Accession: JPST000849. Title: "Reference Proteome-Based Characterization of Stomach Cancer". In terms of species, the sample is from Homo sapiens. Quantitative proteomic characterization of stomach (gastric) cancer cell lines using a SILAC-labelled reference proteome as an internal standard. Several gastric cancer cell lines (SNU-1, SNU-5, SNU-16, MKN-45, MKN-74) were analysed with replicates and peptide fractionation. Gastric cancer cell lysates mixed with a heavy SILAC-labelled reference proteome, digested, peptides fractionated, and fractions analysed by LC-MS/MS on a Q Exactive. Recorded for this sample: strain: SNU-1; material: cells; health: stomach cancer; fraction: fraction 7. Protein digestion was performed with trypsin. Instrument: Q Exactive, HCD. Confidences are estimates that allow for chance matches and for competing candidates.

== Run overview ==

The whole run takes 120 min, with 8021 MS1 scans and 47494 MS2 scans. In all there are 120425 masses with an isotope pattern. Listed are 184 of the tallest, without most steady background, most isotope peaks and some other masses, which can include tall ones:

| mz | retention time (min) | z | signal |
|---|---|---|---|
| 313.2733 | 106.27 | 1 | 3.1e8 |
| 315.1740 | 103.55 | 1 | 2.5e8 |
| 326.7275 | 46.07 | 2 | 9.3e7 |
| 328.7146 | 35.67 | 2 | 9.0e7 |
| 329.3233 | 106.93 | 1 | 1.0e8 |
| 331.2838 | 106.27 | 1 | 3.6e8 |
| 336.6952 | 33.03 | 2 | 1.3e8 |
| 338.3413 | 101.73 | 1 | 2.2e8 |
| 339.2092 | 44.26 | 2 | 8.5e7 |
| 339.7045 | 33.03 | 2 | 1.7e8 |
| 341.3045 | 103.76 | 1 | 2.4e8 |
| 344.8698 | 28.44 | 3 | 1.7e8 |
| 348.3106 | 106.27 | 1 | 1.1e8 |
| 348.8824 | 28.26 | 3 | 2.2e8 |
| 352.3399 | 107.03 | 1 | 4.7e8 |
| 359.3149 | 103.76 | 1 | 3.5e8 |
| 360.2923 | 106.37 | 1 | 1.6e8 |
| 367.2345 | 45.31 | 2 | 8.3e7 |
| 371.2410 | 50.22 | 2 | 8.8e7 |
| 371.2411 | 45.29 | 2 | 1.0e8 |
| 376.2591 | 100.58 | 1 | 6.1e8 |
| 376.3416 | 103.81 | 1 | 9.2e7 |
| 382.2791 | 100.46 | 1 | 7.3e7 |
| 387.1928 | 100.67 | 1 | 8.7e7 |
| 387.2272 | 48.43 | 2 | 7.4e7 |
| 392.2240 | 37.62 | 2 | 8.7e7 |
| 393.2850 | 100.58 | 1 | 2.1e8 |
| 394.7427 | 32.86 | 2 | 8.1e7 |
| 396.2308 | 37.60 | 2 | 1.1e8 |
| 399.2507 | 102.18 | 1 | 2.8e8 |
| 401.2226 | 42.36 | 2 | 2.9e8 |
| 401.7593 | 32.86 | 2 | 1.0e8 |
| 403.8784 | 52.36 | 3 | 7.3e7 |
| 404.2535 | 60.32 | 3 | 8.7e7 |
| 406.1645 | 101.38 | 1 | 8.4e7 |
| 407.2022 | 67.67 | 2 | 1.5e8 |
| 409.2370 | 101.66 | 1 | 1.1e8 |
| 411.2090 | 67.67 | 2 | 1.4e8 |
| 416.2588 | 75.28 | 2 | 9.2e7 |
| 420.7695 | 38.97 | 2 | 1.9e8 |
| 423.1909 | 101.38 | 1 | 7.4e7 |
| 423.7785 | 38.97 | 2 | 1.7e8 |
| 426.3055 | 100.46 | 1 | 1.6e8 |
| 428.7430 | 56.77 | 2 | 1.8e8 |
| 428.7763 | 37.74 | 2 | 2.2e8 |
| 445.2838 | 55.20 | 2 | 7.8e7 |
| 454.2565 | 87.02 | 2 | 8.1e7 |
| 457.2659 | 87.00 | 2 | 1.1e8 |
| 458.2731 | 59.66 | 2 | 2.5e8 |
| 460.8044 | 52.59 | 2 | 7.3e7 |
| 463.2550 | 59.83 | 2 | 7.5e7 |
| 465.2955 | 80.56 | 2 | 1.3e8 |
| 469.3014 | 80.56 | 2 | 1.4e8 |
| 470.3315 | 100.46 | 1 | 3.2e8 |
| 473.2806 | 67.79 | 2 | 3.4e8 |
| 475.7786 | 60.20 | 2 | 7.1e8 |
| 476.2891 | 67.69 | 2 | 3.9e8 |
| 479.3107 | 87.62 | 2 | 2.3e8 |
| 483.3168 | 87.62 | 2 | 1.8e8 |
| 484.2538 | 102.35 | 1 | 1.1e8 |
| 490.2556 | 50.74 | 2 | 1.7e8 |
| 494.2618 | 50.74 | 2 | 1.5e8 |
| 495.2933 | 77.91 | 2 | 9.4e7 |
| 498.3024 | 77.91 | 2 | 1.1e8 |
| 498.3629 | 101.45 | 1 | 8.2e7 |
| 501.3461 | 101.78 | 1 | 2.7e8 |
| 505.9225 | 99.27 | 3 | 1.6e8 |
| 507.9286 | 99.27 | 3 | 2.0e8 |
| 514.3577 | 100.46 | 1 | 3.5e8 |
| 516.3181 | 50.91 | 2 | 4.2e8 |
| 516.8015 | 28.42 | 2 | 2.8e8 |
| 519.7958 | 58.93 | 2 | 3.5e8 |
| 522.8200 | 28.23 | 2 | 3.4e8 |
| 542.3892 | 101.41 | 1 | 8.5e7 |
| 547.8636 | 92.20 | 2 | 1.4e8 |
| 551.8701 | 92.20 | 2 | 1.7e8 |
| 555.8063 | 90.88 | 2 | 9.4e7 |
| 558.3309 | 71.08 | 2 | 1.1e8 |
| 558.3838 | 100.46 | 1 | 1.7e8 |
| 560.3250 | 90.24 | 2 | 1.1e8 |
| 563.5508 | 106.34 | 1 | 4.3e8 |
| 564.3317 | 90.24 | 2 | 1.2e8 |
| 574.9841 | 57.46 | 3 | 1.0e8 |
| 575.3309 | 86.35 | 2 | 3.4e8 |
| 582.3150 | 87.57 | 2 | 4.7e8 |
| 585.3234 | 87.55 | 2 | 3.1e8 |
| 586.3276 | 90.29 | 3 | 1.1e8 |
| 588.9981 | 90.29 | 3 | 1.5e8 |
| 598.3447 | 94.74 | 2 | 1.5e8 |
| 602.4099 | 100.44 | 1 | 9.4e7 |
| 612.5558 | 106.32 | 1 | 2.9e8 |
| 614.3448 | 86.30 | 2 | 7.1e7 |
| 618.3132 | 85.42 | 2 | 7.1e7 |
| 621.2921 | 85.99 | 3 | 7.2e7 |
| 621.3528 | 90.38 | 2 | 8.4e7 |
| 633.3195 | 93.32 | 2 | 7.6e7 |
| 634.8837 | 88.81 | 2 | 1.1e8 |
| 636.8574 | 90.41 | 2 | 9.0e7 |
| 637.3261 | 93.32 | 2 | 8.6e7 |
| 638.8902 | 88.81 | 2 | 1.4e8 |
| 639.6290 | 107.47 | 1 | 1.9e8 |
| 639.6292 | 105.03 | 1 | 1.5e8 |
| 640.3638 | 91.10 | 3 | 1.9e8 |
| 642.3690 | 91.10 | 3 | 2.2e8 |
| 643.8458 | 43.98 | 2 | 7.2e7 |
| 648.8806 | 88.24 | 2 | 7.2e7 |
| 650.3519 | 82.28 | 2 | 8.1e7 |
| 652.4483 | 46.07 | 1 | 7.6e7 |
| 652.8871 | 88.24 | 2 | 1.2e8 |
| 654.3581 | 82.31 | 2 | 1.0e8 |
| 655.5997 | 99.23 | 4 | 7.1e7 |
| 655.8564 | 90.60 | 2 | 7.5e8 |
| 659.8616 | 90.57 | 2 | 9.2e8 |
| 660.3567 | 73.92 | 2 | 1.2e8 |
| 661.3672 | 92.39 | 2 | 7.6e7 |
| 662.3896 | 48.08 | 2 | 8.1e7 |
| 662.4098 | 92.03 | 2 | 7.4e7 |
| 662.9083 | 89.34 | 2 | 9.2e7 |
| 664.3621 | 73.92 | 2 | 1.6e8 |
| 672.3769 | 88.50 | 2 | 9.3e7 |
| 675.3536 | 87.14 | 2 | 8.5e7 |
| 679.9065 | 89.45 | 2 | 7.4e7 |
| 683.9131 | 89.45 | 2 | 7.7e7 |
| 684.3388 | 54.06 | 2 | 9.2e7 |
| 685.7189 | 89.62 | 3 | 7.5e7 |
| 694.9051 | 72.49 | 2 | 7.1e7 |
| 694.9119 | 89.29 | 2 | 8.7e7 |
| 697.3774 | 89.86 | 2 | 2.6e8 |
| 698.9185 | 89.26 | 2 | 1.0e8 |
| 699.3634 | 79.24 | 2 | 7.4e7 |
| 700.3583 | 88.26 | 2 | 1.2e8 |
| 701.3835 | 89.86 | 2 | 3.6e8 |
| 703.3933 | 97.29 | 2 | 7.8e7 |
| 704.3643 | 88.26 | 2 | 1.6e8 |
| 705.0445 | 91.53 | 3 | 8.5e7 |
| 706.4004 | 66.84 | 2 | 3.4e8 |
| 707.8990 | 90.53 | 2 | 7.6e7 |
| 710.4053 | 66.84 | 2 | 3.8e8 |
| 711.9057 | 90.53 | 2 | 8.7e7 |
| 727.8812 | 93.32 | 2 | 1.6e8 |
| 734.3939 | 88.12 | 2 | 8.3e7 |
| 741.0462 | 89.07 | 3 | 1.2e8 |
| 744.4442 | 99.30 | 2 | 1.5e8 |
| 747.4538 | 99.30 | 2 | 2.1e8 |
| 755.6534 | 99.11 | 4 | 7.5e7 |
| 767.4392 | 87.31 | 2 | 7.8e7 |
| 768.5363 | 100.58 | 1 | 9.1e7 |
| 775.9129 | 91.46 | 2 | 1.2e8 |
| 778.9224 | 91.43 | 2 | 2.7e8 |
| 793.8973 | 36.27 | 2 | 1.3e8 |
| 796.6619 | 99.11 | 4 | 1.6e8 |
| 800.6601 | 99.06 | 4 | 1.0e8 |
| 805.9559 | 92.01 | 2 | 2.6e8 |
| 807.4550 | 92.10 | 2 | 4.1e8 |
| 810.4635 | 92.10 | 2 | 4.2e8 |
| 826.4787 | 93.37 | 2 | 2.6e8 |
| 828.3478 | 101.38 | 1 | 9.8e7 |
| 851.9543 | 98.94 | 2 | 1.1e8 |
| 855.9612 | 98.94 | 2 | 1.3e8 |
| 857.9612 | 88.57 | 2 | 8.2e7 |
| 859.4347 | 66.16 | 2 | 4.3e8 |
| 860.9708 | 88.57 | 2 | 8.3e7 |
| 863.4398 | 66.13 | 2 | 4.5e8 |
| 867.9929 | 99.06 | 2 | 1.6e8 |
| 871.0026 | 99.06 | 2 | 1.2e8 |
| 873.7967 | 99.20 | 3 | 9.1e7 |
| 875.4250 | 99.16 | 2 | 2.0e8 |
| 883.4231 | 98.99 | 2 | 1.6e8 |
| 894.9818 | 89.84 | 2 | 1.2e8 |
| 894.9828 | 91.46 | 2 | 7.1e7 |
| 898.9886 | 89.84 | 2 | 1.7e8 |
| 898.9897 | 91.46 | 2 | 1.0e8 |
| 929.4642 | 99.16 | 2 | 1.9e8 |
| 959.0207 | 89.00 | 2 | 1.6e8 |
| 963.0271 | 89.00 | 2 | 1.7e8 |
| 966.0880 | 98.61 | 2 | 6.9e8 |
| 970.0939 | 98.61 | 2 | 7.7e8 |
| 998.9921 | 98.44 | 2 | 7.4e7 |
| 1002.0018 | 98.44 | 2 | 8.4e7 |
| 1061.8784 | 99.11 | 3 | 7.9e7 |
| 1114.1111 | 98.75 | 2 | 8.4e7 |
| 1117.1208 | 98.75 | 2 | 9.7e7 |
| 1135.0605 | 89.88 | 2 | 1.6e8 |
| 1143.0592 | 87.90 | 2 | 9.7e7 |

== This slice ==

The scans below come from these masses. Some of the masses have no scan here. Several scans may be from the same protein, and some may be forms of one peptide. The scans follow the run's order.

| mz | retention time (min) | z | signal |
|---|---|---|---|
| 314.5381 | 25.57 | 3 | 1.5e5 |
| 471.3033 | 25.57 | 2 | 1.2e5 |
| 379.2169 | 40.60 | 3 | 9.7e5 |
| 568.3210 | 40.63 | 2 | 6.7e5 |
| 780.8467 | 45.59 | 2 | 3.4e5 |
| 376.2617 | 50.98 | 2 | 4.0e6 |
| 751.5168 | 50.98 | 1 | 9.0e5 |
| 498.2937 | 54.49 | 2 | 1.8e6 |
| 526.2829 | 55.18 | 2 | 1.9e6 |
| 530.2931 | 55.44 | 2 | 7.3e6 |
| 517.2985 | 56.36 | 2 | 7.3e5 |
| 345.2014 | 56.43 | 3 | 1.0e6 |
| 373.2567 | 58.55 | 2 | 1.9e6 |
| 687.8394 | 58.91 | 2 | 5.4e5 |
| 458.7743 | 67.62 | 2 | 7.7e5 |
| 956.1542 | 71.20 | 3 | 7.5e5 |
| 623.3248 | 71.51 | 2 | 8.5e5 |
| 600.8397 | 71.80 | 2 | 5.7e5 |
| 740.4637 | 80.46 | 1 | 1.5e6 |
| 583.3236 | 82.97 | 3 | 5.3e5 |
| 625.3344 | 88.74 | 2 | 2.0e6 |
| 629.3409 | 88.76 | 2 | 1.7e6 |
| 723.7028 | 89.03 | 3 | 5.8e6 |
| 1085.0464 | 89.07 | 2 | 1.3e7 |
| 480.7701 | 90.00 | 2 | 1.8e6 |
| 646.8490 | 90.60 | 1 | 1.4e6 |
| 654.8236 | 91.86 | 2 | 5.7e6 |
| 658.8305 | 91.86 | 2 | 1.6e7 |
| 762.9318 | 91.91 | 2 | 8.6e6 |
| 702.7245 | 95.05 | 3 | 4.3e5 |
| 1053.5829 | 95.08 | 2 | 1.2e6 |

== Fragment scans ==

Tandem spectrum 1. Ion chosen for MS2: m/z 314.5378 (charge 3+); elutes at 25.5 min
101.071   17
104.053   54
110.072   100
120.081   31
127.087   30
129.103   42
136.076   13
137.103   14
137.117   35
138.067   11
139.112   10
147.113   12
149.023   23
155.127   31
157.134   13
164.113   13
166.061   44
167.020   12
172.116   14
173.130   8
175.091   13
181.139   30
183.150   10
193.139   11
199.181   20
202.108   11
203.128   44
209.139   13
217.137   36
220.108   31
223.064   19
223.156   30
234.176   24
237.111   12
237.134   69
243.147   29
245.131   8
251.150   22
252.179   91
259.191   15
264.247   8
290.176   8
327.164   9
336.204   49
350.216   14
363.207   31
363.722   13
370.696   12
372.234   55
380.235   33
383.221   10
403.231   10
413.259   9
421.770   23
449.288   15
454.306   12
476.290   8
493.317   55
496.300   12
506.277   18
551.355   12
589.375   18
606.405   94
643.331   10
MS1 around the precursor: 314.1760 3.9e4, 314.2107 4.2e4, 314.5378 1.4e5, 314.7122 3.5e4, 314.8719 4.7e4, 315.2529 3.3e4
Fragment matches: y1 +R(+6.02) at 181.14, y2 +A at 252.18, y3 +Q at 380.24, y4 +I at 493.32, y5 +I at 606.41, y6^2 +H at 372.23, y7^2 +V at 421.77, b3 +VVH at 336.20, b4 +I at 449.29, y1-17 at 164.11, y3-17 at 363.21, y4-17 at 476.29, y5-17 at 589.38, y6-17^2 at 363.72, y7-17^2 at 413.26, imm(Q) at 101.07, imm(H) at 110.07
Interpretation: VVHIIQAR(+6.02)
ID confidence: 99%
Other possibilities: n/a
Protein: Bromodomain-containing protein 2 (BRD2, P25440)

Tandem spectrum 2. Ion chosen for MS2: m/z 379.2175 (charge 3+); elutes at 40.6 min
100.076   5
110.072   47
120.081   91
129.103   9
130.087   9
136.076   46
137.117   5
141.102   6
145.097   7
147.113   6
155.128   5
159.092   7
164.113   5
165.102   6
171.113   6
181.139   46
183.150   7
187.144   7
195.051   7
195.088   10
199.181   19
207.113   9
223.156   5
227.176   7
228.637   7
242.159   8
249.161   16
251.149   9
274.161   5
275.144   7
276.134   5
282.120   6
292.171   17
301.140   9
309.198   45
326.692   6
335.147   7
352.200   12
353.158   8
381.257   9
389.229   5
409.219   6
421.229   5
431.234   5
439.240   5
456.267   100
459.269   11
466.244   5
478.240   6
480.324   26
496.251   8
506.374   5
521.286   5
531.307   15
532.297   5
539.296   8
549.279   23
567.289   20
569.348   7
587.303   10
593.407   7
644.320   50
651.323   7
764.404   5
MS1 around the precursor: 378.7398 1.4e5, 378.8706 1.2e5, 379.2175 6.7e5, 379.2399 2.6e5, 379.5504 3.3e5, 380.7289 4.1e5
Fragment matches: y1 +R(+6.02) at 181.14, y2 +Q at 309.20, y3 +F at 456.27, y3^2 at 228.64, y4 +L at 569.35, b3 +TLH at 352.20, b4 +G at 409.22, b5 +S at 496.25, b6 +A at 567.29, y1-17 at 164.11, y2-17 at 292.17, y3-17 at 439.24, b5-18 at 478.24, b6-18 at 549.28, b6-18^2 at 275.14, a2 at 187.14, a6 at 539.30, int(HG) at 195.09, int(LH-28) at 223.16, int(LH) at 251.15, int(FQ) at 276.13, int(HGS) at 282.12, int(HGSA) at 353.16, imm(H) at 110.07, imm(F) at 120.08
Interpretation: TLHGSALFQR(+6.02)
ID confidence: 99%
Other possibilities: n/a
Protein: Polyribonucleotide nucleotidyltransferase 1, mitochondrial (PNPT1, Q8TCS8)

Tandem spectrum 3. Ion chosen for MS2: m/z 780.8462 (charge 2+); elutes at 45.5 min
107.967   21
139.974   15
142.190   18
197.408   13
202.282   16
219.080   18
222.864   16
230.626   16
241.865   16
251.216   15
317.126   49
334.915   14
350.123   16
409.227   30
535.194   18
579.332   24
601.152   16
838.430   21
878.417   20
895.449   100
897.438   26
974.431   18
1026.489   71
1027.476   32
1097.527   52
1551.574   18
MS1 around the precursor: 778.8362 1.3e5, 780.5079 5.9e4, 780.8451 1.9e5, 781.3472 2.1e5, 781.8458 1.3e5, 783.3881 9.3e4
Fragment matches: y3 +NNR(+6.02) at 409.23, y5 +GI at 579.33, y8 +GAM at 838.43, y9 +G at 895.45, y10 +M at 1026.49, y11 +A at 1097.53, b3 +MGQ at 317.13, b5 +M(+15.99)A at 535.19, y9-17 at 878.42, int(M(+15.99)A) at 219.08
Interpretation: MGQM(+15.99)AMGGAMGINNR(+6.02)
ID confidence: 98%
Other possibilities: n/a
Protein: Non-POU domain-containing octamer-binding protein (NONO, Q15233)

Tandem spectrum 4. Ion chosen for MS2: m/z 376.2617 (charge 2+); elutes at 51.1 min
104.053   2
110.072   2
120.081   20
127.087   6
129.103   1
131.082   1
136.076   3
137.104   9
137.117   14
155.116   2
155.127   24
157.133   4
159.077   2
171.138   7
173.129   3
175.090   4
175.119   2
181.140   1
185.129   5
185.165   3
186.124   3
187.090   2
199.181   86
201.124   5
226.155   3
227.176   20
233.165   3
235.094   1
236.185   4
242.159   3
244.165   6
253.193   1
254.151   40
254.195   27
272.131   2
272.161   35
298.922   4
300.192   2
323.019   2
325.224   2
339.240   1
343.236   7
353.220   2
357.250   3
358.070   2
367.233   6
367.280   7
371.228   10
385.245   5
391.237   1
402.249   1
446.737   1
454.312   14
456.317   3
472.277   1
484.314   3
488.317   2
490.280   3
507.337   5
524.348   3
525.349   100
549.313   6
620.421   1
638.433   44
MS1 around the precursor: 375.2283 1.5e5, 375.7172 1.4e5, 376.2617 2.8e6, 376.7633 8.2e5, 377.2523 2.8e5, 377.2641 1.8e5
Fragment matches: y1 +K(+8.01) at 155.13, y2 +V at 254.20, y3 +L at 367.28, y4 +S at 454.31, y5 +A at 525.35, y6 +L at 638.43, b2 +LL at 227.18, b4 +AS at 385.25, y1-18 at 137.12, y2-18 at 236.19, y5-18 at 507.34, y6-18 at 620.42, b4-18 at 367.23, a2 at 199.18, a4 at 357.25, int(AS-28) at 131.08, int(LA-28) at 157.13, int(AS) at 159.08, int(SL-28) at 173.13, int(LA) at 185.13, int(SL) at 201.12, int(LAS-18) at 254.15, int(LAS) at 272.16, int(SLV) at 300.19, int(ASLV) at 371.23
Interpretation: LLASLVK(+8.01)
ID confidence: 99%
Other possibilities: n/a
Protein: Transcription intermediary factor 1-beta (TRIM28, Q13263)

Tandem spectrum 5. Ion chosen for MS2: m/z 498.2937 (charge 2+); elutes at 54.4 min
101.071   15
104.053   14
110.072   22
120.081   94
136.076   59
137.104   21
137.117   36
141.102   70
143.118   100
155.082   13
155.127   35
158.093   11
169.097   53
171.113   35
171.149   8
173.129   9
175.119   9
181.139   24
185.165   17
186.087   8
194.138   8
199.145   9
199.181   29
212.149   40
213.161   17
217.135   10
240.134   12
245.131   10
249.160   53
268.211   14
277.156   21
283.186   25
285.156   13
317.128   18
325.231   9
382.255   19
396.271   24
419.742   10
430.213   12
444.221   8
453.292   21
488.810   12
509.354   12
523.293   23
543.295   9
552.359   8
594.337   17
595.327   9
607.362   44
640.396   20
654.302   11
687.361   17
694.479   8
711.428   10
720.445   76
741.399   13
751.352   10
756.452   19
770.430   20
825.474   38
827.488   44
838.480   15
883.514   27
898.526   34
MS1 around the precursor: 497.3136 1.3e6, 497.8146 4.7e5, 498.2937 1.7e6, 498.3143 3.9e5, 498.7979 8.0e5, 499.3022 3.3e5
Fragment matches: y1 +K(+8.01) at 155.13, y2 +G at 212.15, y3 +A at 283.19, y4 +L at 396.27, y5 +I at 509.35, y6 +M at 640.40, y7 +A at 711.43, y8 +N at 825.47, b2 +AV at 171.11, b3 +N at 285.16, y1-18 at 137.12, y2-18 at 194.14, a2 at 143.12, int(NAM) at 317.13, int(NAMI) at 430.21, imm(M) at 104.05
Interpretation: AVNAMILAGK(+8.01)
ID confidence: 99%
Other possibilities: n/a
Protein: BAR/IMD domain-containing adapter protein 2-like 1 (BAIAP2L1, Q9UHR4)

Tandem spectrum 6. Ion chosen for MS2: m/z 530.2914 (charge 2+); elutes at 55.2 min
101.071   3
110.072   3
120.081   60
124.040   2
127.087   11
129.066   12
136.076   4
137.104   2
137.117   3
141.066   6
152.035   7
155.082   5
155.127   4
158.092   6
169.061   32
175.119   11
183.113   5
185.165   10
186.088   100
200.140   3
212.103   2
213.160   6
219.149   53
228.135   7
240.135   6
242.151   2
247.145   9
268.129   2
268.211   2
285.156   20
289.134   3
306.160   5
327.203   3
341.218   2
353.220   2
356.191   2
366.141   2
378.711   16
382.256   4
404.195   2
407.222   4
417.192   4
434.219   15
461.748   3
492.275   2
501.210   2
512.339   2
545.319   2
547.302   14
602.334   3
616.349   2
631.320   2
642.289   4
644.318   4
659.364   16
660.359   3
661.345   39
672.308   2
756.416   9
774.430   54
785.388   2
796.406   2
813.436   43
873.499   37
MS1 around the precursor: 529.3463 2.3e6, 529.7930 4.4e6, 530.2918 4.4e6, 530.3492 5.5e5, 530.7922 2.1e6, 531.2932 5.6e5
Fragment matches: y1 +K(+8.01) at 155.13, y2 +L at 268.21, y3 +N at 382.26, y4 +Y at 545.32, y5 +G at 602.33, y6 +G at 659.36, y7 +P at 756.42, y7^2 at 378.71, y8 +G at 813.44, y8^2 at 407.22, b2 +FV at 247.15, y1-18 at 137.12, y8-17 at 796.41, a2 at 219.15, int(GPG) at 212.10, imm(F) at 120.08, imm(Y) at 136.08
Interpretation: FVGPGGYNLK(+8.01)
ID confidence: 99%
Other possibilities: n/a
Protein: Polyribonucleotide nucleotidyltransferase 1, mitochondrial (PNPT1, Q8TCS8)
Probable co-eluting peptide: GQVLNIQMR, 2+, precursor 529.79. Ions: y1 at 175.12, b2 at 186.09, b3 at 285.16, y2 at 306.16, y3 at 434.22, y4 at 547.30, y5 at 661.35, y6 at 774.43, y7 at 873.50

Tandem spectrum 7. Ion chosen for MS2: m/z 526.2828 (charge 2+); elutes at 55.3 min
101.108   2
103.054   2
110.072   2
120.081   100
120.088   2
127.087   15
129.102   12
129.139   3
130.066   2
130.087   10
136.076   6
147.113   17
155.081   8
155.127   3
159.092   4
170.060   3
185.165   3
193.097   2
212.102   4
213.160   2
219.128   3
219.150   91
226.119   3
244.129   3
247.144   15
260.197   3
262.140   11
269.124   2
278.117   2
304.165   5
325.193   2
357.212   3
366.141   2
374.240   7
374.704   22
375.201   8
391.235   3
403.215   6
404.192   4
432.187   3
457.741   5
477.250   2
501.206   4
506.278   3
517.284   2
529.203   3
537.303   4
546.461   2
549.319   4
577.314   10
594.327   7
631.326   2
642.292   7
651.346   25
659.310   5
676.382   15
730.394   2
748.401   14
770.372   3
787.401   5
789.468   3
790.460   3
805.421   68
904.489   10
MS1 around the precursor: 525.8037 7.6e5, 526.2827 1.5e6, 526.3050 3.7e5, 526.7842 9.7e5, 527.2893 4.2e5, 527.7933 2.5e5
Relative to scan 6, the neutral mass is about 8.02 Da lighter. Recurring here: that scan's b2. Moved by the same mass: that scan's y1 to 147.11, y2 to 260.20, y3 to 374.24, y4 to 537.30, y5 to 594.33.
Fragment matches: y1 +K at 147.11, y2 +L at 260.20, y3 +N at 374.24, y4 +Y at 537.30, y5 +G at 594.33, y6 +G at 651.35, y7 +P at 748.40, y7^2 at 374.70, y8 +G at 805.42, y8^2 at 403.22, y9 +V at 904.49, b2 +FV at 247.14, b3 +G at 304.17, y1-18 at 129.10, y1-17 at 130.09, y3-17 at 357.21, a2 at 219.15, int(GP-28) at 127.09, int(GP) at 155.08, int(GPG) at 212.10, int(GPGG) at 269.12, imm(K) at 101.11, imm(F) at 120.08, imm(Y) at 136.08
Interpretation: FVGPGGYNLK
ID confidence: 99%
Other possibilities: n/a
Protein: Polyribonucleotide nucleotidyltransferase 1, mitochondrial (PNPT1, Q8TCS8)

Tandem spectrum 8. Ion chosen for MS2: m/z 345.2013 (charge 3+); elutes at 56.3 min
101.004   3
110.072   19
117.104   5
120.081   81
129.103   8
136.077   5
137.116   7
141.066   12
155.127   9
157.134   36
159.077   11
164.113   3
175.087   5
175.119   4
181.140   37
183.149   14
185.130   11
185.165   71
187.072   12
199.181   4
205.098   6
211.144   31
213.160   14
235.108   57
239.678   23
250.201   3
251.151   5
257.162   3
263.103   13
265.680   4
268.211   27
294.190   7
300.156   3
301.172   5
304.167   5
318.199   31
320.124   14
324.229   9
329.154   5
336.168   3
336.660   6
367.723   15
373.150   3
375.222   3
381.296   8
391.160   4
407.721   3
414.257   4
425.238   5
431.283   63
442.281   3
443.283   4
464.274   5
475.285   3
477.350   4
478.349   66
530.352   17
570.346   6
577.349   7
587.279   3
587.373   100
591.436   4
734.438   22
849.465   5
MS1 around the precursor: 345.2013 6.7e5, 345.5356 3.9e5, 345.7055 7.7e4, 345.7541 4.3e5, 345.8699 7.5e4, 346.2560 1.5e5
Fragment matches: y1 +R(+6.02) at 181.14, y2 +H at 318.20, y3 +L at 431.28, y4 +V at 530.35, y4^2 at 265.68, y5 +G at 587.37, y5^2 at 294.19, y6 +F at 734.44, y6^2 at 367.72, y7 +D at 849.47, y7^2 at 425.24, b2 +LA at 185.13, b3 +D at 300.16, y1-17 at 164.11, y2-17 at 301.17, y3-17 at 414.26, y5-17 at 570.35, a2 at 157.13, int(AD-28) at 159.08, int(VL-28) at 185.17, int(AD) at 187.07, int(FG) at 205.10, int(VL) at 213.16, int(DF-28) at 235.11, int(LH) at 251.15, int(DF) at 263.10, int(FGV) at 304.17, int(DFG) at 320.12, int(ADFG) at 391.16, imm(H) at 110.07, imm(F) at 120.08
Interpretation: LADFGVLHR(+6.02)
ID confidence: 99%
Other possibilities: n/a
Protein: Threonine--tRNA ligase 1, cytoplasmic (TARS1, P26639)

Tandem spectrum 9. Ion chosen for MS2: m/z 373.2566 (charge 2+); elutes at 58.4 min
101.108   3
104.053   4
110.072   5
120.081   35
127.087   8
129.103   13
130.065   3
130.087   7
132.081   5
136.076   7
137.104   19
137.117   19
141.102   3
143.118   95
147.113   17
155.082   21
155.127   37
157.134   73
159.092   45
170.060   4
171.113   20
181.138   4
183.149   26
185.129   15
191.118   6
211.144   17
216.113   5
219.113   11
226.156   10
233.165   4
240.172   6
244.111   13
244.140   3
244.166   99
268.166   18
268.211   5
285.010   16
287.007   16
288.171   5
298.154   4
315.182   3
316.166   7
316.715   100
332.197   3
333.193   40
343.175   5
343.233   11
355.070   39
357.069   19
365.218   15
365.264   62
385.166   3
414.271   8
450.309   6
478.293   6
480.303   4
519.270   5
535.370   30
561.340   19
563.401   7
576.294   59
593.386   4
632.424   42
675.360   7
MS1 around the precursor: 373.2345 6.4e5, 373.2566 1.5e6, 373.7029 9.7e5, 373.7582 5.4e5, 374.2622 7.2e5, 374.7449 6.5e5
Fragment matches: y1 +K(+8.01) at 155.13, y2 +I at 268.21, y3 +P at 365.26, y5 +GI at 535.37, y6 +P at 632.42, y6^2 at 316.72, b2 +LP at 211.14, b3 +G at 268.17, y1-18 at 137.12, a2 at 183.15, a3 at 240.17, int(PGIP) at 365.22
Interpretation: LPGIPIK(+8.01)
ID confidence: 99%
Other possibilities: n/a
Protein: Polyribonucleotide nucleotidyltransferase 1, mitochondrial (PNPT1, Q8TCS8)

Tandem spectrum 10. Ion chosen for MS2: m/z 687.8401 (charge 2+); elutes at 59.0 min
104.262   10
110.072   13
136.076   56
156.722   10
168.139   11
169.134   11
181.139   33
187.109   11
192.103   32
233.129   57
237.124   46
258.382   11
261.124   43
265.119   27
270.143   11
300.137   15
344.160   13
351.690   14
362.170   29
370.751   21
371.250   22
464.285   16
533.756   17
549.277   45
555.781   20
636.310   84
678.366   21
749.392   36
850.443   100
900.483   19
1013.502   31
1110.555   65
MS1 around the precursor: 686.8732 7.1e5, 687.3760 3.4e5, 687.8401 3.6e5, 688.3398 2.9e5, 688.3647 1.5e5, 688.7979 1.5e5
Fragment matches: y4 at 549.28, y5 +S at 636.31, y6 +I at 749.39, y7 +T at 850.44, y8 +Y at 1013.50, y9 +P at 1110.56, y9^2 at 555.78, b2 +YT at 265.12, b3 +P at 362.17, b3-18 at 344.16, a2 at 237.12, int(PY-28) at 233.13, int(PY) at 261.12, imm(Y) at 136.08
Interpretation: YTPYTISPYNR
ID confidence: 99%
Other possibilities: n/a
Protein: Nuclear RNA export factor 3 (NXF3, Q9H4D5)

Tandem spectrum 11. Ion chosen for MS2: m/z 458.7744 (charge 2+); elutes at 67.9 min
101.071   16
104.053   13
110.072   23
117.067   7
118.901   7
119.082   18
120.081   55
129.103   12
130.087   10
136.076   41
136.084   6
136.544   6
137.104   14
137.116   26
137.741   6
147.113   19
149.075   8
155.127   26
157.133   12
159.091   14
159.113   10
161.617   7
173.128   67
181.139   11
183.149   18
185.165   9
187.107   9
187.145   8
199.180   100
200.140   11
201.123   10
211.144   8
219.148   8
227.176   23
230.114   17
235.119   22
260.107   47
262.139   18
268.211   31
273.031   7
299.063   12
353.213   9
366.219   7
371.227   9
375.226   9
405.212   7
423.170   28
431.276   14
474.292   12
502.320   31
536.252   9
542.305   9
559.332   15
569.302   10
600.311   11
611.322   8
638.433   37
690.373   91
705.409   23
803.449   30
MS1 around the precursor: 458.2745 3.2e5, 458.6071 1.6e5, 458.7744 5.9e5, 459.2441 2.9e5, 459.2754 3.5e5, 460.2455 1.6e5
Fragment matches: y1 +K(+8.01) at 155.13, y2 +L at 268.21, y3 +Y at 431.28, y4 +Q at 559.33, y5 +M at 690.37, y6 +I at 803.45, b2 +LI at 227.18, y1-18 at 137.12, y4-17 at 542.31, a2 at 199.18, int(QYL) at 405.21, int(MQY) at 423.17, int(IMQY) at 536.25, imm(Q) at 101.07, imm(M) at 104.05, imm(Y) at 136.08
Interpretation: LIMQYLK(+8.01)
ID confidence: 99%
Other possibilities: n/a
Protein: WD40 repeat-containing protein SMU1 (SMU1, Q2TAY7)

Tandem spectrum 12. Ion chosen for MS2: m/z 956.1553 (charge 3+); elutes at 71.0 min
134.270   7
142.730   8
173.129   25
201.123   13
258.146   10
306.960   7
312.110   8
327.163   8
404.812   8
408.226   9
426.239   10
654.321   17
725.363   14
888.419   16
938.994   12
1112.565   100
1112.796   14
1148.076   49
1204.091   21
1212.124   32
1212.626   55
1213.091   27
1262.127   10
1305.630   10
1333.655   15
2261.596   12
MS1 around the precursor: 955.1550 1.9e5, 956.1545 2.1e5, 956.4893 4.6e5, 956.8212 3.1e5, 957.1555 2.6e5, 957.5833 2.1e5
Fragment matches: y8 at 654.32, y9 +A at 725.36, y10 +Y at 888.42, y21^2 at 938.99, y24^2 +PSY at 1112.57, y25^2 +A at 1148.08, y26^2 +Q at 1212.12, y29^2 +GSV at 1333.66, b2 +SL at 201.12, b3 +G at 258.15, b4-18 at 327.16, b5-18 at 426.24, a2 at 173.13, y26^2 M+1 at 1212.63
Interpretation: SLGSVQAPSYGAR(+6.02)PVSSAASVYAGAGGSGSR(+6.02)
ID confidence: 90%
Other possibilities: n/a
Protein: Keratin, type I cytoskeletal 18 (KRT18, P05783) (or a close relative)

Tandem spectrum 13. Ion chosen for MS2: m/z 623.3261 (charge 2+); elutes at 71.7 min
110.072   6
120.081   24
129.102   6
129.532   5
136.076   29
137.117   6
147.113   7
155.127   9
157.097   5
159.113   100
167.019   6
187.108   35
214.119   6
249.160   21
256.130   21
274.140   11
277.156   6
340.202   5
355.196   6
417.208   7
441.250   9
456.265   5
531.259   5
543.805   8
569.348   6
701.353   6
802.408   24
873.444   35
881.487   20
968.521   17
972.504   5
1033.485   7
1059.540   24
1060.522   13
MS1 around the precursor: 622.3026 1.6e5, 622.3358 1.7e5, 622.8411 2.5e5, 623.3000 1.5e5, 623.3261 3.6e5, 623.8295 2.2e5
Fragment matches: y1 +K(+8.01) at 155.13, y3 +MM at 417.21, y4 +N at 531.26, y6 +GL at 701.35, y7 +T at 802.41, y8 +A at 873.44, y9 +V at 972.50, y10 +S at 1059.54, b2 +SV at 187.11, b3 +S at 274.14, y1-18 at 137.12, b3-18 at 256.13, b4-18 at 355.20, a2 at 159.11
Interpretation: SVSVATGLNMMK(+8.01)
ID confidence: 99%
Other possibilities: n/a
Protein: BAR/IMD domain-containing adapter protein 2-like 1 (BAIAP2L1, Q9UHR4)

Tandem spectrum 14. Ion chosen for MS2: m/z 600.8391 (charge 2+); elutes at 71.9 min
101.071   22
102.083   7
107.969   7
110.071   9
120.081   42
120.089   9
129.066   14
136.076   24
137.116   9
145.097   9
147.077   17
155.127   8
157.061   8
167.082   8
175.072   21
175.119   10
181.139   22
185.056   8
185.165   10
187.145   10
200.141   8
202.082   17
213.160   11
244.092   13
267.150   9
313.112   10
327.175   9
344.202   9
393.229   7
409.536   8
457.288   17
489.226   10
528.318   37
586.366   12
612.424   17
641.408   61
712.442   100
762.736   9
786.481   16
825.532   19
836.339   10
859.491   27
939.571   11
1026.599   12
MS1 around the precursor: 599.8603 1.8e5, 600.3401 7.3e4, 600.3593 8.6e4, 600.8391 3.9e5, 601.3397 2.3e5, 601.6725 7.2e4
Fragment matches: y1 +R(+6.02) at 181.14, y2 +Y at 344.20, y3 +L at 457.29, y4 +A at 528.32, y5 +L at 641.41, y6 +A at 712.44, y7 +L at 825.53, y8 +N at 939.57, y9 +S at 1026.60, b2 +SS at 175.07, b5 +SNL at 489.23, y2-17 at 327.18, b2-18 at 157.06, b3-18 at 244.09, a2 at 147.08, int(SN) at 202.08, imm(Y) at 136.08
Interpretation: SSSNLALALYR(+6.02)
ID confidence: 99%
Other possibilities: n/a
Protein: Carboxypeptidase D (CPD, O75976)

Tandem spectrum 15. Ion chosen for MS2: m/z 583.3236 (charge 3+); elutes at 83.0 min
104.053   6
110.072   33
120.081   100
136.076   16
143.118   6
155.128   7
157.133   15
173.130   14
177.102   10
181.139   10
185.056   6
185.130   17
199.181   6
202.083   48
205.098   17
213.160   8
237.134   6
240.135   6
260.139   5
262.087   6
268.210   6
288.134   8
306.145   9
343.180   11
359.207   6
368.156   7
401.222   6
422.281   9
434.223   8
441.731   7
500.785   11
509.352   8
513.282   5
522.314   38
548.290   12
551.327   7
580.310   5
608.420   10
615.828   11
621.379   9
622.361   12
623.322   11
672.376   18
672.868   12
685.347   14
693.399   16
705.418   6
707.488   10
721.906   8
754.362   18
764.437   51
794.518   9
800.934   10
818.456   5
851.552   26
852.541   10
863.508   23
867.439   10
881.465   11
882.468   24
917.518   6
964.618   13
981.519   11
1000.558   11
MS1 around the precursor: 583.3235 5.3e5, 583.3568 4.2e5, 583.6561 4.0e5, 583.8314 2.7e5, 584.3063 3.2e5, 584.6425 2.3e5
Fragment matches: y1 +R(+6.02) at 181.14, y4 +LGA at 422.28, y5 +E at 551.33, y6 +A at 622.36, y7 +A at 693.40, y8 +A at 764.44, y9 +V at 863.51, y10 +H at 1000.56, y10^2 at 500.79, y12^2 +TE at 615.83, y13^2 +L at 672.38, y14^2 +V at 721.91, y16^2 +GT at 800.93, b2 +FG at 205.10, b3 +T at 306.15, b3-18 at 288.13, b8-18 at 867.44, b8-18^2 at 434.22, a2 at 177.10, int(VL) at 213.16, int(HV) at 237.13, int(TEH) at 368.16, imm(H) at 110.07, imm(F) at 120.08
Interpretation: FGTVLTEHVAAAELGAR(+6.02)
ID confidence: 90%
Other possibilities: n/a
Protein: 5-hydroxymethyl-dUMP N-hydrolase (DNPH1, O43598)

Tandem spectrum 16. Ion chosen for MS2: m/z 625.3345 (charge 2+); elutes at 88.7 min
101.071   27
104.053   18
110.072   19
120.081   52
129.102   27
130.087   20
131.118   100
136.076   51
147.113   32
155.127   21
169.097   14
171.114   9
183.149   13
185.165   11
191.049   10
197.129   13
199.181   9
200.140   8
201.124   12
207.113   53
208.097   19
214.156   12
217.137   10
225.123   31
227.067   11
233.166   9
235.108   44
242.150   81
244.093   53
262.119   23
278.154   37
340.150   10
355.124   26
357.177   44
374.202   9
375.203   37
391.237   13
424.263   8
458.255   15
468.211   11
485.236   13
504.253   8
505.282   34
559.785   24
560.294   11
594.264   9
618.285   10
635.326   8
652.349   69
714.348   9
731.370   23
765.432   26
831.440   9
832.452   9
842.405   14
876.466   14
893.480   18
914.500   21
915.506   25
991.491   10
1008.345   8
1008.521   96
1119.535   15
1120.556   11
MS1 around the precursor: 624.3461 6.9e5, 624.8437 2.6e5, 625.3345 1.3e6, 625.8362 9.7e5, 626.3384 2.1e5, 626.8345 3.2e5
Fragment matches: y1 +K at 147.11, y2 +M at 278.15, y3 +L at 391.24, y4 +N at 505.28, y5 +F at 652.35, y6 +I at 765.43, y8 +DQ at 1008.52, b2 +LQ at 242.15, b3 +D at 357.18, b4 +Q at 485.24, y1-18 at 129.10, y1-17 at 130.09, y5-17 at 635.33, y7-17 at 876.47, y8-17 at 991.49, y9-18^2 at 559.79, b2-17 at 225.12, b3-17 at 340.15, b4-17 at 468.21, b7-17 at 842.41, a2 at 214.16, int(QD) at 244.09, int(FN) at 262.12, int(IFN) at 375.20, imm(Q) at 101.07, imm(M) at 104.05, imm(F) at 120.08
Interpretation: LQDQIFNLMK
ID confidence: 99%
Other possibilities: n/a
Protein: Regulator of G-protein signaling 10 (RGS10, O43665)

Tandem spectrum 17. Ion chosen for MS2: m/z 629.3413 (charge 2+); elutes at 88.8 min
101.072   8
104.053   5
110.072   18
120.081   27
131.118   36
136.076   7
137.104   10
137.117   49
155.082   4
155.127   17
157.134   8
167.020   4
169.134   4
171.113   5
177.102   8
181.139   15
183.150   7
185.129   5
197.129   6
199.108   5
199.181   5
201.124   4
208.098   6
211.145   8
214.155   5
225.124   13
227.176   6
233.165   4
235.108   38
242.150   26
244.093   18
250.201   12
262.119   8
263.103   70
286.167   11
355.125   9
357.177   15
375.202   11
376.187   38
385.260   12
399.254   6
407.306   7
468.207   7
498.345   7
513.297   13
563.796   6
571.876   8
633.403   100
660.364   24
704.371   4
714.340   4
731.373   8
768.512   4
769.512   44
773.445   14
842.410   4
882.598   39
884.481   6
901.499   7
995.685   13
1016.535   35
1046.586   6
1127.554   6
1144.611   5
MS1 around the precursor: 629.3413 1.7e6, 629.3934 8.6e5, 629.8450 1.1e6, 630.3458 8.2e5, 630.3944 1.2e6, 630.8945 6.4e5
Against scan 16, the neutral mass is about 8.01 Da heavier. Recurring here: that scan's b2 and b3. Shifted by that mass: scan 16's y1 to 155.13, y2 to 286.17, y3 to 399.25, y4 to 513.30, y5 to 660.36.
Fragment matches: y1 +K(+8.01) at 155.13, y2 +M at 286.17, y3 +L at 399.25, y4 +N at 513.30, y5 +F at 660.36, y6 +I at 773.45, y7 +Q at 901.50, y8 +D at 1016.54, y9 +Q at 1144.61, b2 +LQ at 242.15, b3 +D at 357.18, y1-18 at 137.12, y7-17 at 884.48, y9-17 at 1127.55, y9-18^2 at 563.80, b2-17 at 225.12, b4-17 at 468.21, b7-17 at 842.41, a2 at 214.16, int(IFN) at 375.20, imm(Q) at 101.07, imm(M) at 104.05, imm(F) at 120.08
Interpretation: LQDQIFNLMK(+8.01)
ID confidence: 99%
Other possibilities: n/a
Protein: Regulator of G-protein signaling 10 (RGS10, O43665)

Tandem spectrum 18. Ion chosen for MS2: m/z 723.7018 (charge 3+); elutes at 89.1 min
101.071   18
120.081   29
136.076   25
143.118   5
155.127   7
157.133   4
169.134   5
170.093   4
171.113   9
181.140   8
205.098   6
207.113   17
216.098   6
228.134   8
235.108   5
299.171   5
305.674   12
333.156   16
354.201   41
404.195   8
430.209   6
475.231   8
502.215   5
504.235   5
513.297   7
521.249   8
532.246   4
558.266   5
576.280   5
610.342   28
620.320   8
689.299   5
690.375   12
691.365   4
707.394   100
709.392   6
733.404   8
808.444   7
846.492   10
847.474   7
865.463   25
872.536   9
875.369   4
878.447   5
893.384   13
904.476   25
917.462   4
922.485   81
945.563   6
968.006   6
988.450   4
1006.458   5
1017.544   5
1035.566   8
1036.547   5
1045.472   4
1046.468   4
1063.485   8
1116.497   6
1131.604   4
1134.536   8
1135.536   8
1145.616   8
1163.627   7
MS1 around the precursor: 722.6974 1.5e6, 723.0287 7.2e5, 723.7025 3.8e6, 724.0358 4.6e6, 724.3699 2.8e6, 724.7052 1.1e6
Fragment matches: y1 +R(+6.02) at 181.14, y5 at 610.34, y5^2 at 305.67, y6 +P at 707.39, y6^2 at 354.20, y7 +T at 808.44, y8 +G at 865.46, y9 +G at 922.49, y10 +I at 1035.57, y12 +GA at 1163.63, b2 +FG at 205.10, b3 +Q at 333.16, b4 +A at 404.20, b5 +A at 475.23, b6 +T at 576.28, b9 +MEG at 893.38, b10 +I at 1006.46, b11 +G at 1063.49, b12 +A at 1134.54, y6-17 at 690.38, y9-18 at 904.48, y12-18 at 1145.62, b6-18 at 558.27, b9-18 at 875.37, b10-18 at 988.45, b11-18 at 1045.47, b11-17 at 1046.47, int(GI-28) at 143.12, int(GI) at 171.11, int(GGT) at 216.10, int(GIG) at 228.13, int(GIGA) at 299.17, int(PAFN) at 430.21, imm(Q) at 101.07, imm(F) at 120.08, b12 M+1 at 1135.54
Interpretation: FGQAATMEGIGAIGGTPPAFNR(+6.02)
ID confidence: 99%
Other possibilities: n/a
Protein: Non-POU domain-containing octamer-binding protein (NONO, Q15233)

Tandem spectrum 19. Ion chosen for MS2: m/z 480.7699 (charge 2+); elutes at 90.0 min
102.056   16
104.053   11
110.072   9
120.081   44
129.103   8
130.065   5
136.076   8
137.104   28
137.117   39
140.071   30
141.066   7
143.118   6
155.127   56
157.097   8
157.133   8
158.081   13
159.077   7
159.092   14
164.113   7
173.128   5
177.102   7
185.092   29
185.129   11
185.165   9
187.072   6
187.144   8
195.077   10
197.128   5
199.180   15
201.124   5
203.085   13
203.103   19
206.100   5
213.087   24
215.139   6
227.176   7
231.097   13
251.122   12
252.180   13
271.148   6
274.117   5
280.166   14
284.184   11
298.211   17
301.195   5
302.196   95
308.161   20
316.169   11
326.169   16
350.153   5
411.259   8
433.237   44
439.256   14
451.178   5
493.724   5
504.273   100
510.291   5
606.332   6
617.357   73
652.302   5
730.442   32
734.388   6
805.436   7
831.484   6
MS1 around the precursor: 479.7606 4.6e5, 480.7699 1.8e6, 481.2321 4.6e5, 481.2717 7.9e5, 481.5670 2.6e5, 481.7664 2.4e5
Fragment matches: y1 +K(+8.01) at 155.13, y2 +F at 302.20, y3 +M at 433.24, y4 +A at 504.27, y5 +L at 617.36, y6 +L at 730.44, y7 +T at 831.48, b2 +ET at 231.10, y1-18 at 137.12, y2-18 at 284.18, b2-18 at 213.09, b3-18 at 326.17, b4-18 at 439.26, b5-18 at 510.29, a1 at 102.06, a2 at 203.10, int(LA-28) at 157.13, int(LA) at 185.13, int(TL-28) at 187.14, int(TL-18) at 197.13, int(LL-28) at 199.18, int(AM) at 203.09, int(TL) at 215.14, int(LL) at 227.18, int(LLA) at 298.21, int(LAM) at 316.17, int(AMF) at 350.15, imm(M) at 104.05, imm(F) at 120.08
Interpretation: ETLLAMFK(+8.01)
ID confidence: 99%
Other possibilities: n/a
Protein: Threonine--tRNA ligase 1, cytoplasmic (TARS1, P26639)

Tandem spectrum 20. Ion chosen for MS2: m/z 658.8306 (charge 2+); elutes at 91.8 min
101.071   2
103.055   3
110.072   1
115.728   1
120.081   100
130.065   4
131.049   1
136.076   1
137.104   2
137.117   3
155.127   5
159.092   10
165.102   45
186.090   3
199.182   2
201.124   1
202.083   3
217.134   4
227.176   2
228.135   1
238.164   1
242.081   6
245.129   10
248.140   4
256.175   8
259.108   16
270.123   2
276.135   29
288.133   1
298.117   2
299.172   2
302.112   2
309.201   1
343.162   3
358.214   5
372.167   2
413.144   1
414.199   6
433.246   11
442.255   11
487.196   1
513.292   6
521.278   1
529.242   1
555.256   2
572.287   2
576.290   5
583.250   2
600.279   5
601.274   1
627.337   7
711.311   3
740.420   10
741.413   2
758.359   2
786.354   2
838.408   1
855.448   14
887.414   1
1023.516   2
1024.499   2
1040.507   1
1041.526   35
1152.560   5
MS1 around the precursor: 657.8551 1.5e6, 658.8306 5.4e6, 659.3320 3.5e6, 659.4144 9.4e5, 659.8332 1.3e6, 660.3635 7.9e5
Fragment matches: y1 +K(+8.01) at 155.13, y2 +T at 256.18, y3 +W at 442.26, y4 +A at 513.29, y5 +N at 627.34, y6 +L at 740.42, y7 +D at 855.45, y8 +W at 1041.53, b2 +FQ at 276.14, y1-18 at 137.12, y2-18 at 238.16, y8-18 at 1023.52, y8-17 at 1024.50, y9-17 at 1152.56, y9-18^2 at 576.29, b2-17 at 259.11, b6-18 at 786.35, a2 at 248.14, int(LN) at 228.14, int(WT-18) at 270.12, int(WT) at 288.13, int(LNA) at 299.17, int(WD) at 302.11, int(DLN) at 343.16, int(NAW) at 372.17, int(DLNA) at 414.20, int(WDLN) at 529.24, imm(Q) at 101.07, imm(F) at 120.08, imm(W) at 159.09
Interpretation: FQWDLNAWTK(+8.01)
ID confidence: 99%
Other possibilities: n/a
Protein: Transcription intermediary factor 1-beta (TRIM28, Q13263)

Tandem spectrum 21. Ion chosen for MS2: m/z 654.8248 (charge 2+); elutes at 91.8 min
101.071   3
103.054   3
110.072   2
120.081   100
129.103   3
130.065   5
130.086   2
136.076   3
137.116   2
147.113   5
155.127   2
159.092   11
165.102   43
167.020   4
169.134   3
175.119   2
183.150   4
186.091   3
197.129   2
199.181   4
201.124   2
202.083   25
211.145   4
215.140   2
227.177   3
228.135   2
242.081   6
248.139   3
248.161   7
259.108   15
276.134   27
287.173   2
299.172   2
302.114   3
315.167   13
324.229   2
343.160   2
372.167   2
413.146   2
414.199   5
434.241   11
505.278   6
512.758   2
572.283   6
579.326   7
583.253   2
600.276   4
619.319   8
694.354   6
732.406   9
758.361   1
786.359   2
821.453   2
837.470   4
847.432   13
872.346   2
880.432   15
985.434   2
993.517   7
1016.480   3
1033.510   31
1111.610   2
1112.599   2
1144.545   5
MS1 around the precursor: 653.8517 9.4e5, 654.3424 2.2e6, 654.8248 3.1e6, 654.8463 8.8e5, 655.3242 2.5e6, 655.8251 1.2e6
Against scan 20, the neutral mass is about 8.01 Da lighter. Recurring here: scan 20's b2. Shifted by that mass: scan 20's y1 to 147.11, y2 to 248.16, y3 to 434.24, y4 to 505.28, y5 to 619.32.
Fragment matches: y1 +K at 147.11, y2 +T at 248.16, y3 +W at 434.24, y4 +A at 505.28, y5 +N at 619.32, y6 +L at 732.41, y7 +D at 847.43, y8 +W at 1033.51, b2 +FQ at 276.13, y1-18 at 129.10, y1-17 at 130.09, y8-17 at 1016.48, y9-17 at 1144.55, y9-18^2 at 572.28, b2-17 at 259.11, b6-18 at 786.36, a2 at 248.14, int(LN) at 228.14, int(LNA) at 299.17, int(WD) at 302.11, int(DLN) at 343.16, int(NAW) at 372.17, int(DLNA) at 414.20, imm(Q) at 101.07, imm(F) at 120.08, imm(W) at 159.09
Interpretation: FQWDLNAWTK
ID confidence: 99%
Other possibilities: n/a
Protein: Transcription intermediary factor 1-beta (TRIM28, Q13263)
Probable co-eluting peptide: SNLLWDTGVFR, 2+, precursor 654.34. Ions: y1 at 175.12, b2 at 202.08, b3 at 315.17, y5 at 579.33, y6 at 694.35, y7 at 880.43, y8 at 993.52

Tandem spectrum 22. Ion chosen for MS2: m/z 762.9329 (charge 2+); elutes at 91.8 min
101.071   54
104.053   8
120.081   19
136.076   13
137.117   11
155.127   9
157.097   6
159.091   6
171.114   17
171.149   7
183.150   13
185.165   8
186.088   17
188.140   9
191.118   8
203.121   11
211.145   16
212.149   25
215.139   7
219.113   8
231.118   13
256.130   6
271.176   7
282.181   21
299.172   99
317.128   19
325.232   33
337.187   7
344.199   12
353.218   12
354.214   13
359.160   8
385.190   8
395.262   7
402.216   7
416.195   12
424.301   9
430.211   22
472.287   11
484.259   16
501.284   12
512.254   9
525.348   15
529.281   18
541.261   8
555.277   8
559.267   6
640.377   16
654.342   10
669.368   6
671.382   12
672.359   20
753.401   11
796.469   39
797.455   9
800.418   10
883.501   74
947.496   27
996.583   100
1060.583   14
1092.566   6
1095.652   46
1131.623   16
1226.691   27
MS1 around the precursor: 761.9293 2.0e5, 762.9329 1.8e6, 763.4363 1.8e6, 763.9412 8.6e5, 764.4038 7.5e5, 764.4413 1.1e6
Fragment matches: y1 +K(+8.01) at 155.13, y2 +G at 212.15, y3 +L at 325.23, y4 +V at 424.30, y5 +T at 525.35, y6 +D at 640.38, y8 +GV at 796.47, y9 +S at 883.50, y10 +L at 996.58, y11 +V at 1095.65, y12 +M at 1226.69, b2 +LG at 171.11, b3 +Q at 299.17, b4 +M at 430.21, b5 +V at 529.28, y1-18 at 137.12, y13-17^2 at 669.37, b5-17 at 512.25, a3 at 271.18, a4 at 402.22, a5 at 501.28, int(GV) at 157.10, int(GQ) at 186.09, int(MV-28) at 203.12, int(MV) at 231.12, int(GQM) at 317.13, int(MVL) at 344.20, int(GQMV) at 416.20, imm(Q) at 101.07, imm(M) at 104.05
Interpretation: LGQMVLSGVDTVLGK(+8.01)
ID confidence: 99%
Other possibilities: n/a
Protein: Perilipin-3 (PLIN3, O60664)

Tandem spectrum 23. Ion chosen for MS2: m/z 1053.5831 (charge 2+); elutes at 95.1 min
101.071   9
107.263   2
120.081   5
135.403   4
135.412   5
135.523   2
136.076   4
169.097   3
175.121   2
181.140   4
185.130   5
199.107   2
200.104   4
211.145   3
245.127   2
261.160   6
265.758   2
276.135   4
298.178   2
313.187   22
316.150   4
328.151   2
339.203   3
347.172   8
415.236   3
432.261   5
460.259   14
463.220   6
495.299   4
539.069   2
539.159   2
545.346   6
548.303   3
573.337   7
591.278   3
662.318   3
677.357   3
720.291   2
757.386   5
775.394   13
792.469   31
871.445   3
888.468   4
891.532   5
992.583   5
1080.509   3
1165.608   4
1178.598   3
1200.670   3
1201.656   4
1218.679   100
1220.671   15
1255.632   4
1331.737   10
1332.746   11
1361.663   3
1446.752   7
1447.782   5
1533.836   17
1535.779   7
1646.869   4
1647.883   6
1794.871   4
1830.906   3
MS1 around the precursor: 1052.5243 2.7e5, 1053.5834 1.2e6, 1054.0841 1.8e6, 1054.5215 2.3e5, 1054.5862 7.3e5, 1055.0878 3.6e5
Fragment matches: y1 +R(+6.02) at 181.14, y4 +TVN at 495.30, y7 +PLS at 792.47, y8 +V at 891.53, y9 +T at 992.58, y11 +PE at 1218.68, y12 +I at 1331.74, y14 +SD at 1533.84, b2 +IA at 185.13, b3 +Q at 313.19, b4 +F at 460.26, b5 +L at 573.34, b7 +SD at 775.39, b8 +I at 888.47, y11-18 at 1200.67, y11-17 at 1201.66, b7-18 at 757.39, b8-17 at 871.45, a4 at 432.26, a5 at 545.35, int(AQ) at 200.10, int(IP) at 211.15, int(FL) at 261.16, int(QF) at 276.14, int(TVP) at 298.18, int(LSD) at 316.15, int(PET) at 328.15, int(AQF) at 347.17, int(FLSD) at 463.22, imm(Q) at 101.07, imm(F) at 120.08, y12 M+1 at 1332.75
Interpretation: IAQFLSDIPETVPLSTVNR(+6.02)
ID confidence: 99%
Other possibilities: n/a
Protein: 3-ketoacyl-CoA thiolase, peroxisomal (ACAA1, P09110)

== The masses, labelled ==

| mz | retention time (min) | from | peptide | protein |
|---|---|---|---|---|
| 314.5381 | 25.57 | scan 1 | VVHIIQAR(+6.02) | BRD2 |
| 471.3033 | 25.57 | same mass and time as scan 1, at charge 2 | VVHIIQAR(+6.02) | BRD2 |
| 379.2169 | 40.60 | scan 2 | TLHGSALFQR(+6.02) | PNPT1 |
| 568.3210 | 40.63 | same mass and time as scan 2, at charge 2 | TLHGSALFQR(+6.02) | PNPT1 |
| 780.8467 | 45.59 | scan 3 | MGQM(+15.99)AMGGAMGINNR(+6.02) | NONO |
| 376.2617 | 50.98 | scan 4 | LLASLVK(+8.01) | TRIM28 |
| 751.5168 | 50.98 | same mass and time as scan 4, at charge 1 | LLASLVK(+8.01) | TRIM28 |
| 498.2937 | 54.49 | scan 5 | AVNAMILAGK(+8.01) | BAIAP2L1 |
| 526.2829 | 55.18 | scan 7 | FVGPGGYNLK | PNPT1 |
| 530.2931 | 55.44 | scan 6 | FVGPGGYNLK(+8.01) | PNPT1 |
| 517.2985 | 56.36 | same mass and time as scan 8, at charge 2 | LADFGVLHR(+6.02) | TARS1 |
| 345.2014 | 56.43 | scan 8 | LADFGVLHR(+6.02) | TARS1 |
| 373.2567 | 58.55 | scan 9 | LPGIPIK(+8.01) | PNPT1 |
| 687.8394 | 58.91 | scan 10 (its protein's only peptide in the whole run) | YTPYTISPYNR | NXF3 (rests on one peptide) |
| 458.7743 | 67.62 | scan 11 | LIMQYLK(+8.01) | SMU1 |
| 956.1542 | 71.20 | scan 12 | SLGSVQAPSYGAR(+6.02)PVSSAASVYAGAGGSGSR(+6.02) | KRT18 (or a close relative) |
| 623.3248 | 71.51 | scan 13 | SVSVATGLNMMK(+8.01) | BAIAP2L1 |
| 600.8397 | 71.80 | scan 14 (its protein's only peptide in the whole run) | SSSNLALALYR(+6.02) | CPD (rests on one peptide) |
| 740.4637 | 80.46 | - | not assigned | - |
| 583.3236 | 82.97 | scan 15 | FGTVLTEHVAAAELGAR(+6.02) | DNPH1 |
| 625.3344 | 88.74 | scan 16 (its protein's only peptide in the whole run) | LQDQIFNLMK | RGS10 (rests on one peptide) |
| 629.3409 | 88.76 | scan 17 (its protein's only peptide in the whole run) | LQDQIFNLMK(+8.01) | RGS10 (rests on one peptide) |
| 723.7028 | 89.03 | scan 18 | FGQAATMEGIGAIGGTPPAFNR(+6.02) | NONO |
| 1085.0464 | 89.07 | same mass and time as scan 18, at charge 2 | FGQAATMEGIGAIGGTPPAFNR(+6.02) | NONO |
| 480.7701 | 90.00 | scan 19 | ETLLAMFK(+8.01) | TARS1 |
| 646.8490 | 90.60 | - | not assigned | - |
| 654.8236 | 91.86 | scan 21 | FQWDLNAWTK | TRIM28 |
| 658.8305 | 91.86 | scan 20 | FQWDLNAWTK(+8.01) | TRIM28 |
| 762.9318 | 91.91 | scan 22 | LGQMVLSGVDTVLGK(+8.01) | PLIN3 |
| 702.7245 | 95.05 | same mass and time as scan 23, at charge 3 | IAQFLSDIPETVPLSTVNR(+6.02) | ACAA1 |
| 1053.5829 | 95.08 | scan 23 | IAQFLSDIPETVPLSTVNR(+6.02) | ACAA1 |

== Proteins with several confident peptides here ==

- Scans 2, 6, 7 and 9: 3 peptides of Polyribonucleotide nucleotidyltransferase 1, mitochondrial (PNPT1, Q8TCS8). These scans cover residues 379-388, 563-569 and 620-629 of its 783 residues.
- Scans 3 and 18: 2 peptides of Non-POU domain-containing octamer-binding protein (NONO, Q15233). These scans cover residues 384-398 and 435-456 of its 471 residues.
- Scans 4, 20 and 21: 2 peptides of Transcription intermediary factor 1-beta (TRIM28, Q13263). These scans cover residues 255-261 and 391-400 of its 835 residues.
- Scans 5 and 13: 2 peptides of BAR/IMD domain-containing adapter protein 2-like 1 (BAIAP2L1, Q9UHR4). These scans cover residues 40-49 and 329-340 of its 511 residues.
- Scans 8 and 19: 2 peptides of Threonine--tRNA ligase 1, cytoplasmic (TARS1, P26639). These scans cover residues 224-231 and 434-442 of its 723 residues.